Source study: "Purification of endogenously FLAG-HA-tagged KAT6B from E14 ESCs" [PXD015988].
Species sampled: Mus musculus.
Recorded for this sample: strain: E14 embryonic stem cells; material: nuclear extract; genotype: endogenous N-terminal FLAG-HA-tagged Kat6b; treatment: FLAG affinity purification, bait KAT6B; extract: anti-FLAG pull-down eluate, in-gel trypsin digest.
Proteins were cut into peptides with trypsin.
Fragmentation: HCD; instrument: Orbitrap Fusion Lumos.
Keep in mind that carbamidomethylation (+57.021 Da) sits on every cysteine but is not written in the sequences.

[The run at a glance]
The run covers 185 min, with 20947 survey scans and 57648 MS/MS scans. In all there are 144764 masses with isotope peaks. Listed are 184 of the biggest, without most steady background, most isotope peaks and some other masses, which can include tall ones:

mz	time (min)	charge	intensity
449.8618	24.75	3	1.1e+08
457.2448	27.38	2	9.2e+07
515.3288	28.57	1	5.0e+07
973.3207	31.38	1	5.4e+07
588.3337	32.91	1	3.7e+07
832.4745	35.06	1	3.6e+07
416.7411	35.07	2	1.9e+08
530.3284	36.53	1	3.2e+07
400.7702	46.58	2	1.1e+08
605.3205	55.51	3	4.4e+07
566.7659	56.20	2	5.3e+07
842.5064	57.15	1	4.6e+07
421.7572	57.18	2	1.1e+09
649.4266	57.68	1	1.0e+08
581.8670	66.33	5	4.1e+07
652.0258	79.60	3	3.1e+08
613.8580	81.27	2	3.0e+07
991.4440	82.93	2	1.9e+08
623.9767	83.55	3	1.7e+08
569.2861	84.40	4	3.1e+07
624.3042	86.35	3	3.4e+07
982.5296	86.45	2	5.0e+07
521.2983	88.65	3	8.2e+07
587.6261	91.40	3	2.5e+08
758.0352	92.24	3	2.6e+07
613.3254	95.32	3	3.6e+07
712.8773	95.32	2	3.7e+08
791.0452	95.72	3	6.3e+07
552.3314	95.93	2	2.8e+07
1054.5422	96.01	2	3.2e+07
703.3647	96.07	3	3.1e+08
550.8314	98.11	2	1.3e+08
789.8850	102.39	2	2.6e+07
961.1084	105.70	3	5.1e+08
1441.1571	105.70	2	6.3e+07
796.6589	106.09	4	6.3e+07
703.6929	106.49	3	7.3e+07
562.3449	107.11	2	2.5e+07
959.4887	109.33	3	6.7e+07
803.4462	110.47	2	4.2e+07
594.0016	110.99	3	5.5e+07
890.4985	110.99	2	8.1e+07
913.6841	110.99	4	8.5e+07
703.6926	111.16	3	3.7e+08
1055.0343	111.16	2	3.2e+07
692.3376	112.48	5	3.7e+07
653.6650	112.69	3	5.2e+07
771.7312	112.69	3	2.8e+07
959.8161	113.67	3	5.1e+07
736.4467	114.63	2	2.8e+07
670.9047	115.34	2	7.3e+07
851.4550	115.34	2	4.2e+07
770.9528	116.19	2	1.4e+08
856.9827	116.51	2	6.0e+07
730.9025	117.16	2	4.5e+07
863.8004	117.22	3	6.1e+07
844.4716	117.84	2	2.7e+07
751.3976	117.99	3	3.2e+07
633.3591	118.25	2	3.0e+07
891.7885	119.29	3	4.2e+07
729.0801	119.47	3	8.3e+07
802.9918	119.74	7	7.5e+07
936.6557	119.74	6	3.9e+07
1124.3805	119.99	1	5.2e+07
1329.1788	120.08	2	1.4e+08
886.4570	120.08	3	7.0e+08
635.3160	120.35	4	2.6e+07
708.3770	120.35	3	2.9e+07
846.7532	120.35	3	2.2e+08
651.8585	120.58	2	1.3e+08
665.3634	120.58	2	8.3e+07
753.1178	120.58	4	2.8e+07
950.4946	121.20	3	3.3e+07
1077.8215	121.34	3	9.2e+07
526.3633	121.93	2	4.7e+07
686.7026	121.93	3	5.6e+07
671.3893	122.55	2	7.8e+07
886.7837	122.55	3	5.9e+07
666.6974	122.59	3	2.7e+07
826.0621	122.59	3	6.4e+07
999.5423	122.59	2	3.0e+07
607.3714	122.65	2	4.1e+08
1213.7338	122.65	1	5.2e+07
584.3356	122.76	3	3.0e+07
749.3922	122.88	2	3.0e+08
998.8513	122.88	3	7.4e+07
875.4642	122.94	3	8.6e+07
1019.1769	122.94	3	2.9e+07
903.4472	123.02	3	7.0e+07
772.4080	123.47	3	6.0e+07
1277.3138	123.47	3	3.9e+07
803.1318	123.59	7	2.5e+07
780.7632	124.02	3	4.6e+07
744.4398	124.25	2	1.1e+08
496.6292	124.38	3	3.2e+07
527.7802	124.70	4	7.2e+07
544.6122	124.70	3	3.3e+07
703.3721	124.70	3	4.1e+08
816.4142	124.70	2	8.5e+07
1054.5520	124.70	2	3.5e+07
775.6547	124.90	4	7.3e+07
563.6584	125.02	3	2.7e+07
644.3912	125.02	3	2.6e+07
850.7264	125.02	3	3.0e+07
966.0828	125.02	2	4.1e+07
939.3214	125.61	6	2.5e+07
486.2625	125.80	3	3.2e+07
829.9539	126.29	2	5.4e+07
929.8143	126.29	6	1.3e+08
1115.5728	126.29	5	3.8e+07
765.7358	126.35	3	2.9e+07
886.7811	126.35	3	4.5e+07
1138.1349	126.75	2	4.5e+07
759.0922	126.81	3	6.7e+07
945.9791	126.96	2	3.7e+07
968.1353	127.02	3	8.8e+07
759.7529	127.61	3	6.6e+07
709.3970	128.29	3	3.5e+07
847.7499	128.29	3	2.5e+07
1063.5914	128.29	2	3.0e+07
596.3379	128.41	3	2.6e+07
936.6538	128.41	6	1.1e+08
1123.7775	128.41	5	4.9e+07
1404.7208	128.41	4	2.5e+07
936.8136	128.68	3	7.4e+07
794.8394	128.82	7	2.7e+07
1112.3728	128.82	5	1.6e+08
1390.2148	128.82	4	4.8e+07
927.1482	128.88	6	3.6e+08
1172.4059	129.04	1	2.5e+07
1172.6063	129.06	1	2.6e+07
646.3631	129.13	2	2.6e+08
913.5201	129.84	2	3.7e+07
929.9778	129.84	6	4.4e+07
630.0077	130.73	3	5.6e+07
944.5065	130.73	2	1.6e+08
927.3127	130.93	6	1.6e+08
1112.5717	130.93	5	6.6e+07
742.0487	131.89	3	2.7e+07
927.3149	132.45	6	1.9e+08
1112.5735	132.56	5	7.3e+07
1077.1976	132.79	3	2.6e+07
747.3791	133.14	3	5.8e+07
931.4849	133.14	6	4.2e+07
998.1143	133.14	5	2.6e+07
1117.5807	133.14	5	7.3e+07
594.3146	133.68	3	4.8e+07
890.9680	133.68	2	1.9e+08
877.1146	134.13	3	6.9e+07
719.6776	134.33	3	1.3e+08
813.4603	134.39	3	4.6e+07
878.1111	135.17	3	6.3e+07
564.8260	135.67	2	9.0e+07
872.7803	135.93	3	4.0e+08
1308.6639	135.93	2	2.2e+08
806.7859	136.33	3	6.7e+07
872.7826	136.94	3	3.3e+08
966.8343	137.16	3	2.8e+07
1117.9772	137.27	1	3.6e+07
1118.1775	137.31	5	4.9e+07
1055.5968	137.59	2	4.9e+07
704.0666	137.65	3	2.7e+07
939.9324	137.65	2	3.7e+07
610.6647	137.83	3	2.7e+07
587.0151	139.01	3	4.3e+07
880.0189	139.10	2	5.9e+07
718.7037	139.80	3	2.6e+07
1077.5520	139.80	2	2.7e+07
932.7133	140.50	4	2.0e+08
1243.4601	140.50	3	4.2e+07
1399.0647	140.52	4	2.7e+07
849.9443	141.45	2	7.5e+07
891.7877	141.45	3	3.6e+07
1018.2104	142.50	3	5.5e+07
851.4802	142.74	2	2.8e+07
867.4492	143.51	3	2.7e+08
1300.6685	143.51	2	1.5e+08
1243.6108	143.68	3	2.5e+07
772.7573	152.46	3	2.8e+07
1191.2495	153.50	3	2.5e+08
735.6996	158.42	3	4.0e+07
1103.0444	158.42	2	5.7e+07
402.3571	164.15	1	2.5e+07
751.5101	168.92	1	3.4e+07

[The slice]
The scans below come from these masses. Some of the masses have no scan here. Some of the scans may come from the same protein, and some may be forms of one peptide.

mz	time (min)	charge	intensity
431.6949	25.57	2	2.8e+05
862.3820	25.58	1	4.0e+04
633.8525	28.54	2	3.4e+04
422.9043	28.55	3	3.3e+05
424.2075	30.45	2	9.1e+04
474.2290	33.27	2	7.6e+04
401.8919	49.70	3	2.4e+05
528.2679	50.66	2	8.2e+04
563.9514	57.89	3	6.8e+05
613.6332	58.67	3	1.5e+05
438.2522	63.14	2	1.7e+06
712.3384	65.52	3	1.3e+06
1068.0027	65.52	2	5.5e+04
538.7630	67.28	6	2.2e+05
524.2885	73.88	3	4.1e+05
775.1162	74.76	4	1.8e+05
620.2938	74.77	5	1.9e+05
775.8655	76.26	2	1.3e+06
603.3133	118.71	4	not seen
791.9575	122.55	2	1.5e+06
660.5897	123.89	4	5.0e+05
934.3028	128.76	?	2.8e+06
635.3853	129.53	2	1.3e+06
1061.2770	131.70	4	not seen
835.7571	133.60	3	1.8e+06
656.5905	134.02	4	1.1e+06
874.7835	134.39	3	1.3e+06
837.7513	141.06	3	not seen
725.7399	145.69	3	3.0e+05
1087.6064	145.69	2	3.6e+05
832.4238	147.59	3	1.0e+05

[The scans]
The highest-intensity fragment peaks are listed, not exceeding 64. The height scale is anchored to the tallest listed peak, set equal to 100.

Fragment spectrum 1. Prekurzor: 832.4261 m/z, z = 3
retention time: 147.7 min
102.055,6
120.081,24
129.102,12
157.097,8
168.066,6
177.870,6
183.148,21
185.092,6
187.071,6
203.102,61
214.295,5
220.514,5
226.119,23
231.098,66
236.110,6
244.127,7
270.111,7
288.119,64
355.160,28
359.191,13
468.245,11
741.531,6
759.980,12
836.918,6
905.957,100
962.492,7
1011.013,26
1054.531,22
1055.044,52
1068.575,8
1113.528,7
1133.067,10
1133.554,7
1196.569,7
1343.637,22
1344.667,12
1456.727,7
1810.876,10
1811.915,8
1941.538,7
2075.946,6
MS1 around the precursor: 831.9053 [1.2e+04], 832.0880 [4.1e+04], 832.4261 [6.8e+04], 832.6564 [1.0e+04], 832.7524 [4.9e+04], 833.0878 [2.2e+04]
Sequence: TEGVSPIPQEIFEYLMDRLEK at M+1
Reliability: probable, 90%
From: Peregrin (Brpf1, B2RRD7)
Fragment annotation:
102.06	imm. E
120.08	imm. F
129.10	y_1-H2O
157.10	int. GV
185.09	int. SP
187.07	int. EG
203.10	a_2
226.12	int. PQ
231.10	b_2
244.13	int. GVS
270.11	b_3-H2O
288.12	b_3
355.16	int. PQE
468.25	int. IPQE
905.96	y_14++
962.49	y_15++
1011.01	y_16++
1054.53	y_17++
1133.55	b_11-H2O
1196.57	y_9
1343.64	y_10
1456.73	y_11
1810.88	y_14

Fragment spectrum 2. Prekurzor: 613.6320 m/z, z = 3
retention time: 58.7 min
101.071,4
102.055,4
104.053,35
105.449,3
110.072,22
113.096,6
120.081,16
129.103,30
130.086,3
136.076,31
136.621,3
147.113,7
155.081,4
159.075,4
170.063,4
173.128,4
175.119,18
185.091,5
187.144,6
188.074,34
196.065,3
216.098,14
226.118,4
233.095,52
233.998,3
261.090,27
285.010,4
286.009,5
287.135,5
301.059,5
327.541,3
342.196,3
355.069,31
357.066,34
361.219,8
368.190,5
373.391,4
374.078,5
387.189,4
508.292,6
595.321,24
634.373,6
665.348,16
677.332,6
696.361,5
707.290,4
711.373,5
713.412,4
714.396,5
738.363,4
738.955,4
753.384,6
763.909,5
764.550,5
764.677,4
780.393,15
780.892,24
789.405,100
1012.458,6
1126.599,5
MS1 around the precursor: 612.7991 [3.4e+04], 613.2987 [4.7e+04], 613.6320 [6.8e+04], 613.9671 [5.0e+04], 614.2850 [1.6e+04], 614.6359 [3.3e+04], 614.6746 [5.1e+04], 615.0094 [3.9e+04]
Sequence: MEPVRETGANGTSFSVR at M+1
Reliability: probable, 90%
From: Peregrin (Brpf1, B2RRD7)
Fragment annotation:
102.06	imm. E
104.05	imm. M
120.08	imm. F
159.08	int. TG
175.12	y_1
233.10	a_2
261.09	b_2
361.22	y_3
368.19	y_7-H2O++
508.29	y_4
595.32	y_5
696.36	y_6
753.38	y_7
780.39	y_15-H2O++
780.89	y_15-NH3++
789.41	y_15++

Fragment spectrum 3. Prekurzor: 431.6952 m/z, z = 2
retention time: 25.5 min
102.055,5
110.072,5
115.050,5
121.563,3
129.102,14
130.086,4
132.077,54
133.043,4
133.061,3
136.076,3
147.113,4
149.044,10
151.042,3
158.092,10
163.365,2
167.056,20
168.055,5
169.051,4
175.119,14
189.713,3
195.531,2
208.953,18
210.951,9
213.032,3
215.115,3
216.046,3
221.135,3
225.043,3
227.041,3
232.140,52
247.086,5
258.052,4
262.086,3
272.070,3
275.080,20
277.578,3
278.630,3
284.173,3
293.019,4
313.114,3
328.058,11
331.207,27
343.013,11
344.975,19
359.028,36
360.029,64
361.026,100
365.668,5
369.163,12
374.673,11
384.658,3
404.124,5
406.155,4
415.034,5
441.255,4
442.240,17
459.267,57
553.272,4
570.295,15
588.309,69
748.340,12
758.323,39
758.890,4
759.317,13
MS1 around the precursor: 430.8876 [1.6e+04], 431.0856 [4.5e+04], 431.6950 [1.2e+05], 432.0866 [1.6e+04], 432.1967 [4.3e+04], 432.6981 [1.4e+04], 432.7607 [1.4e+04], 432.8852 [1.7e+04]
Sequence: NCEQVGR
Reliability: secure, 99%
From: Peregrin (Brpf1, B2RRD7)
Fragment annotation:
102.06	imm. E
133.04	imm. C(cam)
158.09	y_1-NH3
175.12	y_1
215.12	y_2-NH3
232.14	y_2
247.09	a_2
258.05	b_2-NH3
275.08	b_2
331.21	y_3
365.67	y_6-H2O++
374.67	y_6++
404.12	b_3
441.26	y_4-H2O
442.24	y_4-NH3
459.27	y_4
570.30	y_5-H2O
588.31	y_5
748.34	y_6

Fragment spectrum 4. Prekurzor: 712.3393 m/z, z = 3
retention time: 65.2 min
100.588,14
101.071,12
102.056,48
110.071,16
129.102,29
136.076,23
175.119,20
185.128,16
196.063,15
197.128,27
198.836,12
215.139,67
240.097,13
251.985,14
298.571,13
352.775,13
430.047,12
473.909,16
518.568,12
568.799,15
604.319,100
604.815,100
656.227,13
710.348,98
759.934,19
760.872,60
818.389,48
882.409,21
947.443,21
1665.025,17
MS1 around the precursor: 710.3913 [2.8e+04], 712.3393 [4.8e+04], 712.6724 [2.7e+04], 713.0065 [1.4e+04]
Sequence: ELEQDTPDAPPRPTSYYR
Reliability: probable, 90%
From: Peregrin (Brpf1, B2RRD7)
Fragment annotation:
101.07	imm. Q
102.06	a_1
136.08	imm. Y
175.12	y_1
215.14	a_2
568.80	y_9++
604.32	y_10++
604.82	y_10++ isotope
710.35	y_12++
760.87	y_13++
818.39	y_14++
882.41	y_15++

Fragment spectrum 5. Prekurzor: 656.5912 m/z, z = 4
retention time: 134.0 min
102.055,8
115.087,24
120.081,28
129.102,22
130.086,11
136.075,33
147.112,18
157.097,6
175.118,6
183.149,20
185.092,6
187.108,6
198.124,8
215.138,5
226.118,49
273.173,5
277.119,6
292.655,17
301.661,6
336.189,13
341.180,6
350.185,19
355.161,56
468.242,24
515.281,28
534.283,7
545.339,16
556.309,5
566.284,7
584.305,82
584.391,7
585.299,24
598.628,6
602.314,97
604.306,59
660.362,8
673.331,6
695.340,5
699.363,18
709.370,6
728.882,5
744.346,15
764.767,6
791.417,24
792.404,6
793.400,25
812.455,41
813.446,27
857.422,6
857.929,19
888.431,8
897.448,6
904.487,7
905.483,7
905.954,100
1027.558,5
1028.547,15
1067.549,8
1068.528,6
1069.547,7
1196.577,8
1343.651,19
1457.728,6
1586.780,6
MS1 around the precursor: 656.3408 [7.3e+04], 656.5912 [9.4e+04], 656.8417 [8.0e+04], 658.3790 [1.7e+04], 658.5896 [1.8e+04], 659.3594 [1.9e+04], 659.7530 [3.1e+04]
Sequence: KTEGVSPIPQEIFEYLMDRLEK at M+1
Reliability: secure, 99%
From: Peregrin (Brpf1, B2RRD7)
Fragment annotation:
102.06	imm. E
120.08	imm. F
129.10	y_1-H2O
130.09	y_1-NH3
136.08	imm. Y
147.11	y_1
157.10	int. GV
185.09	int. SP
187.11	int. VS
198.12	int. PQ-CO
226.12	int. PQ
273.17	y_4++
277.12	int. FE
292.66	b_6-H2O++
301.66	b_6++
341.18	b_3-H2O
350.19	b_7++
355.16	int. PQE
468.24	int. IPQE
515.28	b_5
534.28	y_8++
545.34	y_4
584.31	b_6-H2O
585.30	b_6-NH3
602.31	b_6
604.31	y_14+++
660.36	y_5
699.36	b_7
728.88	y_11++
791.42	y_6
793.40	y_12++
812.46	b_8
857.42	y_13++
857.93	y_13++ isotope
897.45	y_14-NH3++
904.49	y_7
905.48	y_7 isotope
905.95	y_14++
1067.55	y_8
1196.58	y_9
1343.65	y_10

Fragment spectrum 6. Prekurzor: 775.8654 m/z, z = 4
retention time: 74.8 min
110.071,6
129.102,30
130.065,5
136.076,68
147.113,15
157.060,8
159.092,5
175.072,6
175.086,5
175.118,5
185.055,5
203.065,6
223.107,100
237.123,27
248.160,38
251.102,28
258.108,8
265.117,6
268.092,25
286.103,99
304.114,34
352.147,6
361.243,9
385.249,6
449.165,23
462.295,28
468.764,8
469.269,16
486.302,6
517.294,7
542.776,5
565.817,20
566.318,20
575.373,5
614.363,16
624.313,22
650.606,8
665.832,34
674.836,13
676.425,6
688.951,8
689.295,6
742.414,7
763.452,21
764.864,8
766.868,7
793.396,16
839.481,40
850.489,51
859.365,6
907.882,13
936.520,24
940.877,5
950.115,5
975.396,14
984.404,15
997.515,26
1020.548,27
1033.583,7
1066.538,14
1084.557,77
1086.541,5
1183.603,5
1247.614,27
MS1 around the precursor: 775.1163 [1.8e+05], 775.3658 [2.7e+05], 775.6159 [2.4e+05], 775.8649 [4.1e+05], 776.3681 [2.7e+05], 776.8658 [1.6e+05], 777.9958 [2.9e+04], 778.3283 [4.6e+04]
Sequence: SYSGIEYHLYHYDHDSPPPPQQTPLR at M+3
Reliability: probable, 90%
From: Peregrin (Brpf1, B2RRD7)
Fragment annotation:
110.07	imm. H
136.08	imm. Y
175.12	y_1
223.11	a_2
251.10	b_2
385.25	y_3
468.76	y_8++
469.27	y_4-NH3
486.30	y_4
517.29	y_9++
565.82	y_10++
566.32	y_10++ isotope
614.36	y_5
688.95	b_17+++
742.41	y_6
839.48	y_7
936.52	y_8
940.88	b_15++
975.40	b_16-H2O++
984.40	b_16++
1033.58	y_9

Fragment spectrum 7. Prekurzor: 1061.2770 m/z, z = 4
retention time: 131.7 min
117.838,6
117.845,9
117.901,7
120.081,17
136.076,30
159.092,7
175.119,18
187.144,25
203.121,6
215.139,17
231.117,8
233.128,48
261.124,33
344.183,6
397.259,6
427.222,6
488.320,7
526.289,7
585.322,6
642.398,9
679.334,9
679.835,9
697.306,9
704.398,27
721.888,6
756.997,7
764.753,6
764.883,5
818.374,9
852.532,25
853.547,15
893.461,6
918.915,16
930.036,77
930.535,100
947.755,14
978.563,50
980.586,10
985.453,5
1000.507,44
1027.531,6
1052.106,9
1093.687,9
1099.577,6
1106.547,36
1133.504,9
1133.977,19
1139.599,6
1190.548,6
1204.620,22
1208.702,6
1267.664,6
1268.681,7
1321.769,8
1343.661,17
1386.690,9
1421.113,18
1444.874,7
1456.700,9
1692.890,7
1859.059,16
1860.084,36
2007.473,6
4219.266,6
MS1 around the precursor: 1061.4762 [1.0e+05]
Sequence: TLEQLQEKDTGNIFSEPVPLSEVTELDEVPDYLDHIK at M+1
Reliability: favoured, 70%
Alternative assignments: TLEQLQEKDTGN[+0.9840]IFSEPVPLSEVTELDEVPDYLDHIK [outside chance, 15%]
Either deamidation, or the instrument picked a heavier isotope.
From: a variant or close relative of Peregrin (Brpf1, B2RRD7)
Fragment annotation, assuming the first:
120.08	imm. F
136.08	imm. Y
187.14	a_2
215.14	b_2
344.18	b_3
397.26	y_3
427.22	int. PLSE
526.29	int. PLSEV
585.32	b_5
679.33	b_12++
679.84	b_12++ isotope
893.46	y_15++
1000.51	y_8
1099.58	y_9
1106.55	y_19++
1204.62	y_21++
1343.66	y_11

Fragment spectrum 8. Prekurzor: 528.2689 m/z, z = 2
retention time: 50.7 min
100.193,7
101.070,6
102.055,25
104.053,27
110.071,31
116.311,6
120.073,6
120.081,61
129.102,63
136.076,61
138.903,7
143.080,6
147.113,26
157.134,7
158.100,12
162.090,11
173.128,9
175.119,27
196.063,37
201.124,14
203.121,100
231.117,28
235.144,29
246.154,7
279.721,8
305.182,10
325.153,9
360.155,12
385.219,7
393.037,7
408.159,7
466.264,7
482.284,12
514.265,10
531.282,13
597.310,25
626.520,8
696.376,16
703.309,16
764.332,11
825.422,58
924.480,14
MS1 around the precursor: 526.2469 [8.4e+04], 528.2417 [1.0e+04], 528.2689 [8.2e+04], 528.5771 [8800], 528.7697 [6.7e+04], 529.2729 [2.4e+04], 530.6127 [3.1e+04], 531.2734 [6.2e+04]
Sequence: MVEVDLHGR
Reliability: secure, 99%
From: Peregrin (Brpf1, B2RRD7)
Fragment annotation:
102.06	imm. E
104.05	imm. M
110.07	imm. H
175.12	y_1
203.12	a_2
231.12	b_2
360.16	b_3
482.28	y_4
597.31	y_5
696.38	y_6
825.42	y_7
924.48	y_8

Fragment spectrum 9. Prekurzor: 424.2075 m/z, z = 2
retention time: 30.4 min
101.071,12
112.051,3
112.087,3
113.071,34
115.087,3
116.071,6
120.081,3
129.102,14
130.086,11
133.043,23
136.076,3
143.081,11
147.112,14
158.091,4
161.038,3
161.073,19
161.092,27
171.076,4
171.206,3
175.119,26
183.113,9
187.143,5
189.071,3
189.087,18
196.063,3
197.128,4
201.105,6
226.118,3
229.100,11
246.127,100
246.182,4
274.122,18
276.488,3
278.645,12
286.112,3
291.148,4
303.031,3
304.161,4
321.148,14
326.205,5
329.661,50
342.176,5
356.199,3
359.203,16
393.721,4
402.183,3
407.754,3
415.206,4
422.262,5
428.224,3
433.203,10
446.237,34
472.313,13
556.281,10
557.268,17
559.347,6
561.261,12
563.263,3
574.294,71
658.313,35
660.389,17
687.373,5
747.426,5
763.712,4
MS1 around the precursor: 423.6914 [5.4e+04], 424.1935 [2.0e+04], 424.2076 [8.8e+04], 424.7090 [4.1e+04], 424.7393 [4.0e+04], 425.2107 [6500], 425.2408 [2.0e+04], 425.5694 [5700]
Sequence: CLQSPSR
Reliability: secure, 99%
From: Peregrin (Brpf1, B2RRD7) (or a close relative)
Fragment annotation:
101.07	imm. Q
112.09	imm. R-NH3
133.04	a_1
158.09	y_1-NH3
175.12	y_1
246.13	a_2
274.12	b_2
278.65	y_5-H2O++
342.18	y_3-NH3
359.20	y_3
402.18	b_3
415.21	precursor-H2O++
428.22	y_4-H2O
446.24	y_4
556.28	y_5-H2O
557.27	y_5-NH3
574.29	y_5
687.37	y_6

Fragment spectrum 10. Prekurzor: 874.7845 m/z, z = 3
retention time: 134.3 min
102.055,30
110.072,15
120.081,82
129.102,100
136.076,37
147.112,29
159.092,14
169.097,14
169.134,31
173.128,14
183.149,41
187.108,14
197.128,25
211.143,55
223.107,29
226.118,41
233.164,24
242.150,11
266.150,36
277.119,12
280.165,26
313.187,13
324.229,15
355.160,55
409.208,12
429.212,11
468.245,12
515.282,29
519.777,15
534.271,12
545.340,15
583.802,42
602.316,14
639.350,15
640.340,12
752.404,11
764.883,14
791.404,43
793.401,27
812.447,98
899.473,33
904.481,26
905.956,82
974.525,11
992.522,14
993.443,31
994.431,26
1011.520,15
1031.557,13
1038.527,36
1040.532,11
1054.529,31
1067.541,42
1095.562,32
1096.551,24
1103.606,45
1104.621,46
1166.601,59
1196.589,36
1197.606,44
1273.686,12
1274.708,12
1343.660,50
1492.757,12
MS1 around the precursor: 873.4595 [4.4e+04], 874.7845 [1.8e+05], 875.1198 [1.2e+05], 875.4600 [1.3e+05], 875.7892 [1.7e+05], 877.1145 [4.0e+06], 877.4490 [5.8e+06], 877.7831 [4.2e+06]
Sequence: KTEGVSPIPQEIFEYLMDRLEK
Reliability: secure, 99%
From: Peregrin (Brpf1, B2RRD7)
Fragment annotation:
102.06	imm. E
120.08	imm. F
129.10	y_1-H2O
136.08	imm. Y
147.11	y_1
169.10	int. VS-H2O
183.15	int. PI-CO
187.11	int. VS
211.14	int. PI
226.12	int. PQ
277.12	int. FE
355.16	int. PQE
468.25	int. IPQE
515.28	b_5
534.27	y_8++
545.34	y_4
583.80	b_11++
602.32	b_6
640.34	b_12++
791.40	y_6
793.40	y_12++
812.45	b_8
904.48	y_7
905.96	y_14++
1054.53	y_17++
1067.54	y_8
1095.56	y_18-NH3++
1166.60	b_11
1196.59	y_9
1343.66	y_10

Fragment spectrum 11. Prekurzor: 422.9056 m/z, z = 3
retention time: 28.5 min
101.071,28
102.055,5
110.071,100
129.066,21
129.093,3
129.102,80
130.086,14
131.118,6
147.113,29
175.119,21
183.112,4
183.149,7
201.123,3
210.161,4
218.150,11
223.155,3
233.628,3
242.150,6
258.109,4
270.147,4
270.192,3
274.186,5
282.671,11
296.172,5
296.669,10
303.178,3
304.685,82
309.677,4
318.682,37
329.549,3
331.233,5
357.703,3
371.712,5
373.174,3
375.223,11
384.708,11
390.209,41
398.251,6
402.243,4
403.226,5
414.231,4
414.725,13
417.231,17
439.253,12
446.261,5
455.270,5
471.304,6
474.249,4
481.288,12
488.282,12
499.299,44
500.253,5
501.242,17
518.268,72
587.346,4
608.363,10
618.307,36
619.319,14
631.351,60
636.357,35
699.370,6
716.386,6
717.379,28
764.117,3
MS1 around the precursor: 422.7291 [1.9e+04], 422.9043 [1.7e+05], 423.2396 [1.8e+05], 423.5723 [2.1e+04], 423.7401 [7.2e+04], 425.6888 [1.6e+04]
Sequence: RLQTHLQSQR
Reliability: secure, 99%
From: Peregrin (Brpf1, B2RRD7)
Fragment annotation:
101.07	imm. Q
110.07	imm. H
175.12	y_1
242.15	int. LQ
270.19	b_2
303.18	y_2
309.68	b_5-H2O++
318.68	b_5++
375.22	b_6++
384.71	y_6++
390.21	y_3
398.25	b_3
417.23	precursor-NH3+++
439.25	b_7++
471.30	a_4
481.29	b_4-H2O
499.30	b_4
500.25	y_4-H2O
501.24	y_4-NH3
518.27	y_4
608.36	a_5
631.35	y_5
636.36	b_5

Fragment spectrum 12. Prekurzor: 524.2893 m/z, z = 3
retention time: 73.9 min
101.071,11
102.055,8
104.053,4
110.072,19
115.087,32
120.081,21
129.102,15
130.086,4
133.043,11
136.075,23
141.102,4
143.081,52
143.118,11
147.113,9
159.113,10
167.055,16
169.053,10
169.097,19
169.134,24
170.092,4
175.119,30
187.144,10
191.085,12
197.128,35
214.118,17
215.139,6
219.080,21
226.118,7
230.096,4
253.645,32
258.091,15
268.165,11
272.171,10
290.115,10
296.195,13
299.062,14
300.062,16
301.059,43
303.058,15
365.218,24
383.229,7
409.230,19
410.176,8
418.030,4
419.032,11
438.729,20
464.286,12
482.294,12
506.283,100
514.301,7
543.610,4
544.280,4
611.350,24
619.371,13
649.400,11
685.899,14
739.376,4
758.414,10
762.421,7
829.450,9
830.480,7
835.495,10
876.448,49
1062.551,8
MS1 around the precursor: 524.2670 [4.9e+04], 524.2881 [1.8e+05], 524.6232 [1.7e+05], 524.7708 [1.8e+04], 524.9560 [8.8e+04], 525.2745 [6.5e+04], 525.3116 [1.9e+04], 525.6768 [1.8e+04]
Sequence: AAAPVVSVPCIPPHR
Reliability: secure, 99%
From: Peregrin (Brpf1, B2RRD7)
Fragment annotation:
110.07	imm. H
115.09	a_2
133.04	imm. C(cam)
143.08	b_2
175.12	y_1
214.12	b_3
253.65	y_4++
268.17	int. APV
296.20	int. PVV
383.23	int. PVVS
409.23	y_3
438.73	y_7++
482.29	int. PVVSV
506.28	y_4
619.37	y_5
876.45	y_7
1062.55	y_9

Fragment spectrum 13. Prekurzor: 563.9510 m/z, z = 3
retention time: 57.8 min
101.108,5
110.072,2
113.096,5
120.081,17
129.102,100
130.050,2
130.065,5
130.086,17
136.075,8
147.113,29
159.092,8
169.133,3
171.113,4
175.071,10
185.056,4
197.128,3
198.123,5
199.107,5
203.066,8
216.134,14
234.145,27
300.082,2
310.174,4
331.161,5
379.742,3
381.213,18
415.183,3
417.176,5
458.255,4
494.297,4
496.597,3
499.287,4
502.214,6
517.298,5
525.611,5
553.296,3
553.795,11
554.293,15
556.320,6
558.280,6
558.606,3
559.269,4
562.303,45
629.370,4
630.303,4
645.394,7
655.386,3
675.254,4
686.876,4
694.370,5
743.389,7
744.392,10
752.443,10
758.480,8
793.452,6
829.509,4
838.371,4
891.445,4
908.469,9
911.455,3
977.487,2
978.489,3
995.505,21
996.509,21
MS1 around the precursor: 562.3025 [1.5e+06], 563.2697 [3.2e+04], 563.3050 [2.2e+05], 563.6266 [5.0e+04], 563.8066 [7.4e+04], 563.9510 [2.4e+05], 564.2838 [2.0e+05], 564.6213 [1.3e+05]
Sequence: DSDDKNWALKEQLK
Reliability: secure, 99%
From: Peregrin (Brpf1, B2RRD7)
Fragment annotation:
101.11	imm. K
129.10	y_1-H2O
130.09	y_1-NH3
147.11	y_1
159.09	imm. W
175.07	a_2
185.06	b_2-H2O
203.07	b_2
300.08	b_3-H2O
379.74	y_6++
458.26	y_11+++
496.60	y_12+++
499.29	y_4-H2O
517.30	y_4
525.61	y_13+++
556.32	y_9-H2O++
558.28	precursor-NH3+++
629.37	y_10++
645.39	y_5
675.25	b_6
686.88	y_11++
744.39	y_12++
758.48	y_6
829.51	y_7

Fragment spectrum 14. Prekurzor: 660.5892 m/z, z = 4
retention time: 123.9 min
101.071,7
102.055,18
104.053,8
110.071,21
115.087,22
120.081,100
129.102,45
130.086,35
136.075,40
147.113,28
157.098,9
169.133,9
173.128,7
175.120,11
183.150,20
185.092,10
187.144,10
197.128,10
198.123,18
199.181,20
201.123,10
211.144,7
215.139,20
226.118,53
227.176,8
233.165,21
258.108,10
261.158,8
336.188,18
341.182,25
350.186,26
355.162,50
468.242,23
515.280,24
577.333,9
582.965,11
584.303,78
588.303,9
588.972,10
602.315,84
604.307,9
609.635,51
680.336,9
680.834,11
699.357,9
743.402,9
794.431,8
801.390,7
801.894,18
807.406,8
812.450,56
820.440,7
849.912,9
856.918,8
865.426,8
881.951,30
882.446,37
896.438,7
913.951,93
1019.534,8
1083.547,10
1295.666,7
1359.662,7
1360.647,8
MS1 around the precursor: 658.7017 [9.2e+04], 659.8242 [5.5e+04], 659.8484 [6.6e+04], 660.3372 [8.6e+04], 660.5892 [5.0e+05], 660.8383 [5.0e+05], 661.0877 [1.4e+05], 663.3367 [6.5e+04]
Sequence: KTEGVSPIPQEIFEYLM[+15.9949]DRLEK at M+1
Reliability: probable, 90%
From: Peregrin (Brpf1, B2RRD7)
Fragment annotation:
101.07	imm. Q
102.06	imm. E
104.05	imm. M
120.08	imm. F
129.10	y_1-H2O
130.09	y_1-NH3
136.08	imm. Y
147.11	y_1
157.10	int. GV
183.15	int. PI-CO
185.09	int. SP
198.12	int. PQ-CO
211.14	int. PI
226.12	int. PQ
233.17	int. IF-CO
258.11	int. QE
261.16	int. IF
341.18	b_3-H2O
350.19	b_7++
355.16	int. PQE
468.24	int. IPQE
515.28	b_5
584.30	b_6-H2O
602.32	b_6
609.64	y_14+++
680.34	y_10++
680.83	y_10++ isotope
699.36	b_7
743.40	y_6-CH4SO
794.43	b_8-H2O
801.39	y_12++
801.89	y_12++ isotope
807.41	y_6
812.45	b_8
856.92	y_13-NH3++
865.43	y_13++
881.95	y_14-CH4SO++
882.45	y_14-CH4SO++ isotope
913.95	y_14++
1019.53	b_10-H2O
1083.55	y_8
1295.67	y_10-CH4SO
1359.66	y_10

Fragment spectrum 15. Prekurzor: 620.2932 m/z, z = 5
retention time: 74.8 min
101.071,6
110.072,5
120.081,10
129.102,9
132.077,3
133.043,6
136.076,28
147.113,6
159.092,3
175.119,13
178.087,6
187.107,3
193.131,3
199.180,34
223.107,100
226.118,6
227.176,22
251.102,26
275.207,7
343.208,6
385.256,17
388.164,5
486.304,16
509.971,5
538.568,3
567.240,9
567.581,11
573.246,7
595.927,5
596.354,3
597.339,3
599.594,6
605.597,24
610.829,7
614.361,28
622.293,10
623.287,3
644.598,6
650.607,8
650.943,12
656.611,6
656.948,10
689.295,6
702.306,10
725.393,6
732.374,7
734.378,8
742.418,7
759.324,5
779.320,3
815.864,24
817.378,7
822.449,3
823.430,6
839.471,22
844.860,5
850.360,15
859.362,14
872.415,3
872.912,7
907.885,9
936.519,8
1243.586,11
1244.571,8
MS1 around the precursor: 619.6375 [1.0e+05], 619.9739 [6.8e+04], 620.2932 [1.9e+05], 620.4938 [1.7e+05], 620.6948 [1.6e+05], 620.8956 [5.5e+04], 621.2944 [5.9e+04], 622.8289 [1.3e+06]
Sequence: SYSGIEYHLYHYDHDSPPPPQQTPLR
Reliability: probable, 90%
From: Peregrin (Brpf1, B2RRD7)
Fragment annotation:
101.07	imm. Q
110.07	imm. H
136.08	imm. Y
175.12	y_1
193.13	y_3++
223.11	a_2
226.12	int. PQ
251.10	b_2
385.26	y_3
486.30	y_4
596.35	y_5-H2O
597.34	y_5-NH3
614.36	y_5
656.61	b_16+++
656.95	b_16+++ isotope
725.39	y_6-NH3
742.42	y_6
822.45	y_7-NH3
839.47	y_7
936.52	y_8

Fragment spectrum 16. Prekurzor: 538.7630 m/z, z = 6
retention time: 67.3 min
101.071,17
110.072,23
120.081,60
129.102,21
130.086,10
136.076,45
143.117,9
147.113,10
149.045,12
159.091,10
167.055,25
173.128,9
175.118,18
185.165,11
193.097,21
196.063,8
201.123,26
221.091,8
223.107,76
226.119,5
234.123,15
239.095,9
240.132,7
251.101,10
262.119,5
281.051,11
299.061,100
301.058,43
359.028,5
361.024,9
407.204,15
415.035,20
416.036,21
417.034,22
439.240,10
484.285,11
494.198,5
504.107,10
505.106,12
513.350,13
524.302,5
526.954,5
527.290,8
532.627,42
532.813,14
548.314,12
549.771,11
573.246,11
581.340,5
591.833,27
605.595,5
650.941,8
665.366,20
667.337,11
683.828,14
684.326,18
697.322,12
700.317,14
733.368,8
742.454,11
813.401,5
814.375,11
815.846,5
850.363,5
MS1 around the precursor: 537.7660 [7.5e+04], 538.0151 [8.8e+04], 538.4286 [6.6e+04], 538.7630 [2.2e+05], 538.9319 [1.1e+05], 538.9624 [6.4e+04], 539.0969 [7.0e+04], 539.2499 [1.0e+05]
Sequence: SYSGIEYHLYHYDHDSPPPPQQTPLRK at M+2
Reliability: probable, 90%
From: Peregrin (Brpf1, B2RRD7)
Fragment annotation:
101.07	imm. Q
110.07	imm. H
129.10	y_1-H2O
130.09	y_1-NH3
136.08	imm. Y
147.11	y_1
223.11	a_2
251.10	b_2
484.29	y_8++
513.35	y_4
524.30	y_9-NH3++
532.81	y_9++
581.34	y_10++
742.45	y_6

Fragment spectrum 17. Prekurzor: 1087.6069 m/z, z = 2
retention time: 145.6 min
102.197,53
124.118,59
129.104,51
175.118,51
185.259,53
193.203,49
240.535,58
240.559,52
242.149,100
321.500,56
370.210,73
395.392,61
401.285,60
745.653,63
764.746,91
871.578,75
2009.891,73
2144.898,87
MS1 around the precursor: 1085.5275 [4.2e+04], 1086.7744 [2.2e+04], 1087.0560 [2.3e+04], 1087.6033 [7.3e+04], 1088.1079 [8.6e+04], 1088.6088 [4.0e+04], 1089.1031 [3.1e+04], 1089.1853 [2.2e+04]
Sequence: IQQIAMEM[+15.9949]QLTPFLILLR
Reliability: uncertain, 50%
Alternative assignments: IQQIAM[+15.9949]EMQLTPFLILLR [uncertain, 40%]
Localization is not certain.
From: Peregrin (Brpf1, B2RRD7)
Fragment annotation, assuming the first:
175.12	y_1
242.15	b_2
370.21	b_3
401.29	y_3
871.58	y_7

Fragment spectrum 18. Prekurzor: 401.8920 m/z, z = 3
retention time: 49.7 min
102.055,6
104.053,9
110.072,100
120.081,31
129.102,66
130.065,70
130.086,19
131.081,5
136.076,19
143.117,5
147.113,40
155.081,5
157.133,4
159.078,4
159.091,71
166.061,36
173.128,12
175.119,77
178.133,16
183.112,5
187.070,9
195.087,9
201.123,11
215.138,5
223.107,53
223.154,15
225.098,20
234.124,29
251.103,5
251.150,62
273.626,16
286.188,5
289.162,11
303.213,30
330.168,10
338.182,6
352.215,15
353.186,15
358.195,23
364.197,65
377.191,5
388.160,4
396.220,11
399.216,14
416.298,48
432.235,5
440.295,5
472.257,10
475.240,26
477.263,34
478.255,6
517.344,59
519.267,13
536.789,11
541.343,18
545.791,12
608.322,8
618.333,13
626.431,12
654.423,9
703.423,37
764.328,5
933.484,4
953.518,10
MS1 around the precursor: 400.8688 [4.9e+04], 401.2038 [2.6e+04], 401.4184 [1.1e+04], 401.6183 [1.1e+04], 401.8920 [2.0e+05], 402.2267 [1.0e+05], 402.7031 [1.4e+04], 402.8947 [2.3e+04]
Sequence: LHSYWTLKR
Reliability: secure, 99%
From: Peregrin (Brpf1, B2RRD7)
Fragment annotation:
110.07	imm. H
136.08	imm. Y
159.09	imm. W
175.12	y_1
215.14	int. TL
223.11	int. SY-CO
223.15	a_2
225.10	int. HS
251.10	int. SY
251.15	b_2
286.19	y_2-NH3
303.21	y_2
338.18	b_3
352.22	y_5++
364.20	y_8+++
388.16	int. HSY
396.22	precursor-NH3+++
416.30	y_3
477.26	y_7++
517.34	y_4
536.79	y_8-H2O++
545.79	y_8++
703.42	y_5
953.52	y_7

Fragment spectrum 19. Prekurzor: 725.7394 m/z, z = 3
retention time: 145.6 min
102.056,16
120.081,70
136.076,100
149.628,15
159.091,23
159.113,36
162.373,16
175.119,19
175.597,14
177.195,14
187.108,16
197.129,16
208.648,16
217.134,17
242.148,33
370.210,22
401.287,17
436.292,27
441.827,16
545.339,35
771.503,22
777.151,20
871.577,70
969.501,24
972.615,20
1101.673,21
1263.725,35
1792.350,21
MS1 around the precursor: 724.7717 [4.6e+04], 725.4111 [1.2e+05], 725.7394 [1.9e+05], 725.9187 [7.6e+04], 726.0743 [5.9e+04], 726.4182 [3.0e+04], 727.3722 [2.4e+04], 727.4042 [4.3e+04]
Sequence: IQQIAMEM[+15.9949]QLTPFLILLR at M+1
Reliability: uncertain, 45%
Alternative assignments: IQQIAM[+15.9949]EMQLTPFLILLR at M+1 [uncertain, 40%]
Localization is not certain.
From: Peregrin (Brpf1, B2RRD7)
Fragment annotation, assuming the first:
102.06	imm. E
120.08	imm. F
175.12	y_1
242.15	b_2
370.21	b_3
401.29	y_3
436.29	y_7++
871.58	y_7
972.62	y_8

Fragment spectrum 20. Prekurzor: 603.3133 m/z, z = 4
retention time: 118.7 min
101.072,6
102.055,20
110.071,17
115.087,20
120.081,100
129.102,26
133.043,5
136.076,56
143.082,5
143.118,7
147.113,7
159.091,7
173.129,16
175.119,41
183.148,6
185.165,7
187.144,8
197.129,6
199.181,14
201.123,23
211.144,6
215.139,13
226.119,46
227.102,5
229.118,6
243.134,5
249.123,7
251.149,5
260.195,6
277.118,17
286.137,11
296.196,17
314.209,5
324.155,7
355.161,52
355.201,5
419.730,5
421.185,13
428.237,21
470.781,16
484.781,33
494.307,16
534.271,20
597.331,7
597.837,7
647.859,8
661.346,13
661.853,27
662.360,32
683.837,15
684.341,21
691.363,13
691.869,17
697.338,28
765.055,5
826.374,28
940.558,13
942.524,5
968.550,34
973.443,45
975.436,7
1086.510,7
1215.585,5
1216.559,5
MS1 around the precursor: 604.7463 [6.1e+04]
Sequence: RKTEGVSPIPQEIFEYLMDR at M+2
Reliability: secure, 99%
From: Peregrin (Brpf1, B2RRD7)
Fragment annotation:
101.07	imm. Q
102.06	imm. E
120.08	imm. F
136.08	imm. Y
175.12	y_1
183.15	int. PI-CO
211.14	int. PI
215.14	int. EI-CO
226.12	int. PQ
243.13	int. EI
249.12	int. FE-CO
277.12	int. FE
286.14	int. EGV
355.16	int. PQE
419.73	b_8-NH3++
421.19	y_3
428.24	b_8++
484.78	b_9++
534.27	y_4
597.33	b_11++
597.84	b_11++ isotope
661.85	b_12++
662.36	b_12++ isotope
697.34	y_5
826.37	y_6
940.56	a_9
968.55	b_9
973.44	y_7
1086.51	y_8
1215.59	y_9

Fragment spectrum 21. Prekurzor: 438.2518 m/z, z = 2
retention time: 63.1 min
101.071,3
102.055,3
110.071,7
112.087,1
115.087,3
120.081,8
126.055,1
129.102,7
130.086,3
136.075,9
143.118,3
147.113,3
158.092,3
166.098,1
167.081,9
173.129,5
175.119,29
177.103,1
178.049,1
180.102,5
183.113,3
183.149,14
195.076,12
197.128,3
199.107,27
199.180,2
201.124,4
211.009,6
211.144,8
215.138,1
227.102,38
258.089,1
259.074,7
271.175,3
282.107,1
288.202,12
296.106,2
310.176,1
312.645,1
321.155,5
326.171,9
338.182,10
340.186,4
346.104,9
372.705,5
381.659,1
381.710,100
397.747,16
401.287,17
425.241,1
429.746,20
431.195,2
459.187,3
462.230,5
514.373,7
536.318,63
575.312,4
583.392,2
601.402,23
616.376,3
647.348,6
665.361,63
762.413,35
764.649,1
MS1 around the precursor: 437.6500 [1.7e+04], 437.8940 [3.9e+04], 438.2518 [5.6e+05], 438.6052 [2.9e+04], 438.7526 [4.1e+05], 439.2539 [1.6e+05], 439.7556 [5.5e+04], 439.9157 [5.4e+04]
Sequence: LPEVVYR
Reliability: secure, 98%
From: Peregrin (Brpf1, B2RRD7)
Fragment annotation:
102.06	imm. E
112.09	imm. R-NH3
136.08	imm. Y
158.09	y_1-NH3
175.12	y_1
183.15	a_2
199.11	int. PE-CO
211.14	b_2
227.10	int. PE
321.16	y_2-NH3
326.17	int. PEV
338.18	y_2
340.19	b_3
372.71	y_6-H2O++
381.71	y_6++
425.24	int. PEVV
536.32	y_4
647.35	y_5-H2O
665.36	y_5
762.41	y_6

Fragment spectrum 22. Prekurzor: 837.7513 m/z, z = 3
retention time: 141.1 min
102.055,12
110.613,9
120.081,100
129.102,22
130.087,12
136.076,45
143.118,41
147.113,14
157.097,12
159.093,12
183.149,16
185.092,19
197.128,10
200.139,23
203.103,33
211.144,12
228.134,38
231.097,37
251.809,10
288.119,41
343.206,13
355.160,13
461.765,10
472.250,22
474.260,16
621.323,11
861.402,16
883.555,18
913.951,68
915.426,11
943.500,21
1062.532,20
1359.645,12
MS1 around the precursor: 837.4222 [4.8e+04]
Sequence: TEGVSPIPQEIFEYLM[+15.9949]DRLEK at M+1
Reliability: probable, 90%
From: Peregrin (Brpf1, B2RRD7)
Fragment annotation:
102.06	imm. E
120.08	imm. F
129.10	y_1-H2O
130.09	y_1-NH3
136.08	imm. Y
147.11	y_1
157.10	int. GV
183.15	int. PI-CO
185.09	int. SP
203.10	a_2
211.14	int. PI
231.10	b_2
288.12	b_3
355.16	int. PQE
913.95	y_14++
1062.53	y_17++
1359.65	y_10

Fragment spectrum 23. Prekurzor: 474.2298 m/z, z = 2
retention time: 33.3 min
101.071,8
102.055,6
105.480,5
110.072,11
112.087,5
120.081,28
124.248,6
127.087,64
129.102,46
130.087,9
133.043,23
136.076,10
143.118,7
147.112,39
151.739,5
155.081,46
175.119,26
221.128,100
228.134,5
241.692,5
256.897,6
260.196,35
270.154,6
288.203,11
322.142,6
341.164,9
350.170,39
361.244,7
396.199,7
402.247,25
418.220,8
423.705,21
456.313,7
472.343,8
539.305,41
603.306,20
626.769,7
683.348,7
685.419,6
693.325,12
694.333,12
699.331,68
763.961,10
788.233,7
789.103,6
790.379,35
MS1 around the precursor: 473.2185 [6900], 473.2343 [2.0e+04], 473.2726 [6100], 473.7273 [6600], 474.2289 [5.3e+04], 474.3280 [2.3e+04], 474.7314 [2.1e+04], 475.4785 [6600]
Sequence: TFCHNLR
Reliability: secure, 99%
From: Peregrin (Brpf1, B2RRD7)
Fragment annotation:
110.07	imm. H
112.09	imm. R-NH3
120.08	imm. F
133.04	imm. C(cam)
175.12	y_1
221.13	a_2
228.13	int. NL
270.15	y_4++
288.20	y_2
350.17	y_5++
402.25	y_3
423.71	y_6++
539.31	y_4
699.33	y_5

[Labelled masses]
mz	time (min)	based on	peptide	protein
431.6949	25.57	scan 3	NCEQVGR	Brpf1
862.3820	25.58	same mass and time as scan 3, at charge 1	NCEQVGR	Brpf1
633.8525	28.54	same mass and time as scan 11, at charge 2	RLQTHLQSQR	Brpf1
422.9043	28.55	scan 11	RLQTHLQSQR	Brpf1
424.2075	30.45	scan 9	CLQSPSR	Brpf1 (or a close relative)
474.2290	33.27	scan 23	TFCHNLR	Brpf1
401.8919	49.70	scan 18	LHSYWTLKR	Brpf1
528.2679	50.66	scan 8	MVEVDLHGR	Brpf1
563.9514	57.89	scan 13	DSDDKNWALKEQLK	Brpf1
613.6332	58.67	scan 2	MEPVRETGANGTSFSVR at M+1	Brpf1
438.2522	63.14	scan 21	LPEVVYR	Brpf1
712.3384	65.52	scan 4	ELEQDTPDAPPRPTSYYR	Brpf1
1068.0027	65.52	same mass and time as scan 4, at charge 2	ELEQDTPDAPPRPTSYYR	Brpf1
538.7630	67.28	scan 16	SYSGIEYHLYHYDHDSPPPPQQTPLRK at M+2	Brpf1
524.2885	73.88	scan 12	AAAPVVSVPCIPPHR	Brpf1
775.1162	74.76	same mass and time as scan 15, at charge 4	SYSGIEYHLYHYDHDSPPPPQQTPLR	Brpf1
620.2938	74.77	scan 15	SYSGIEYHLYHYDHDSPPPPQQTPLR	Brpf1
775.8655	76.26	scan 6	SYSGIEYHLYHYDHDSPPPPQQTPLR at M+3	Brpf1
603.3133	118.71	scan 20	RKTEGVSPIPQEIFEYLMDR at M+2	Brpf1
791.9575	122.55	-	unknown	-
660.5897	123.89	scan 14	KTEGVSPIPQEIFEYLM[+15.9949]DRLEK at M+1	Brpf1
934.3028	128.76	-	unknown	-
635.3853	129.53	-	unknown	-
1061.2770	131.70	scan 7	TLEQLQEKDTGNIFSEPVPLSEVTELDEVPDYLDHIK at M+1 (uncertain)	a variant or close relative of Brpf1
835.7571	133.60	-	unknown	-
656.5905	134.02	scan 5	KTEGVSPIPQEIFEYLMDRLEK at M+1	Brpf1
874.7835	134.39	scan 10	KTEGVSPIPQEIFEYLMDRLEK	Brpf1
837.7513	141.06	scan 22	TEGVSPIPQEIFEYLM[+15.9949]DRLEK at M+1	Brpf1
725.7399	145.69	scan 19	IQQIAMEM[+15.9949]QLTPFLILLR at M+1 (site uncertain)	Brpf1
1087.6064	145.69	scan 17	IQQIAMEM[+15.9949]QLTPFLILLR (site uncertain)	Brpf1
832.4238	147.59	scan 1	TEGVSPIPQEIFEYLMDRLEK at M+1	Brpf1

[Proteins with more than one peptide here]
- Scans 1, 2, 3, 4, 5, 6, 7, 8, 9, 10, 11, 12, 13, 14, 15, 16, 17, 18, 19, 20, 21, 22 and 23: 18 peptides of Peregrin (Brpf1, B2RRD7) or of its close relatives.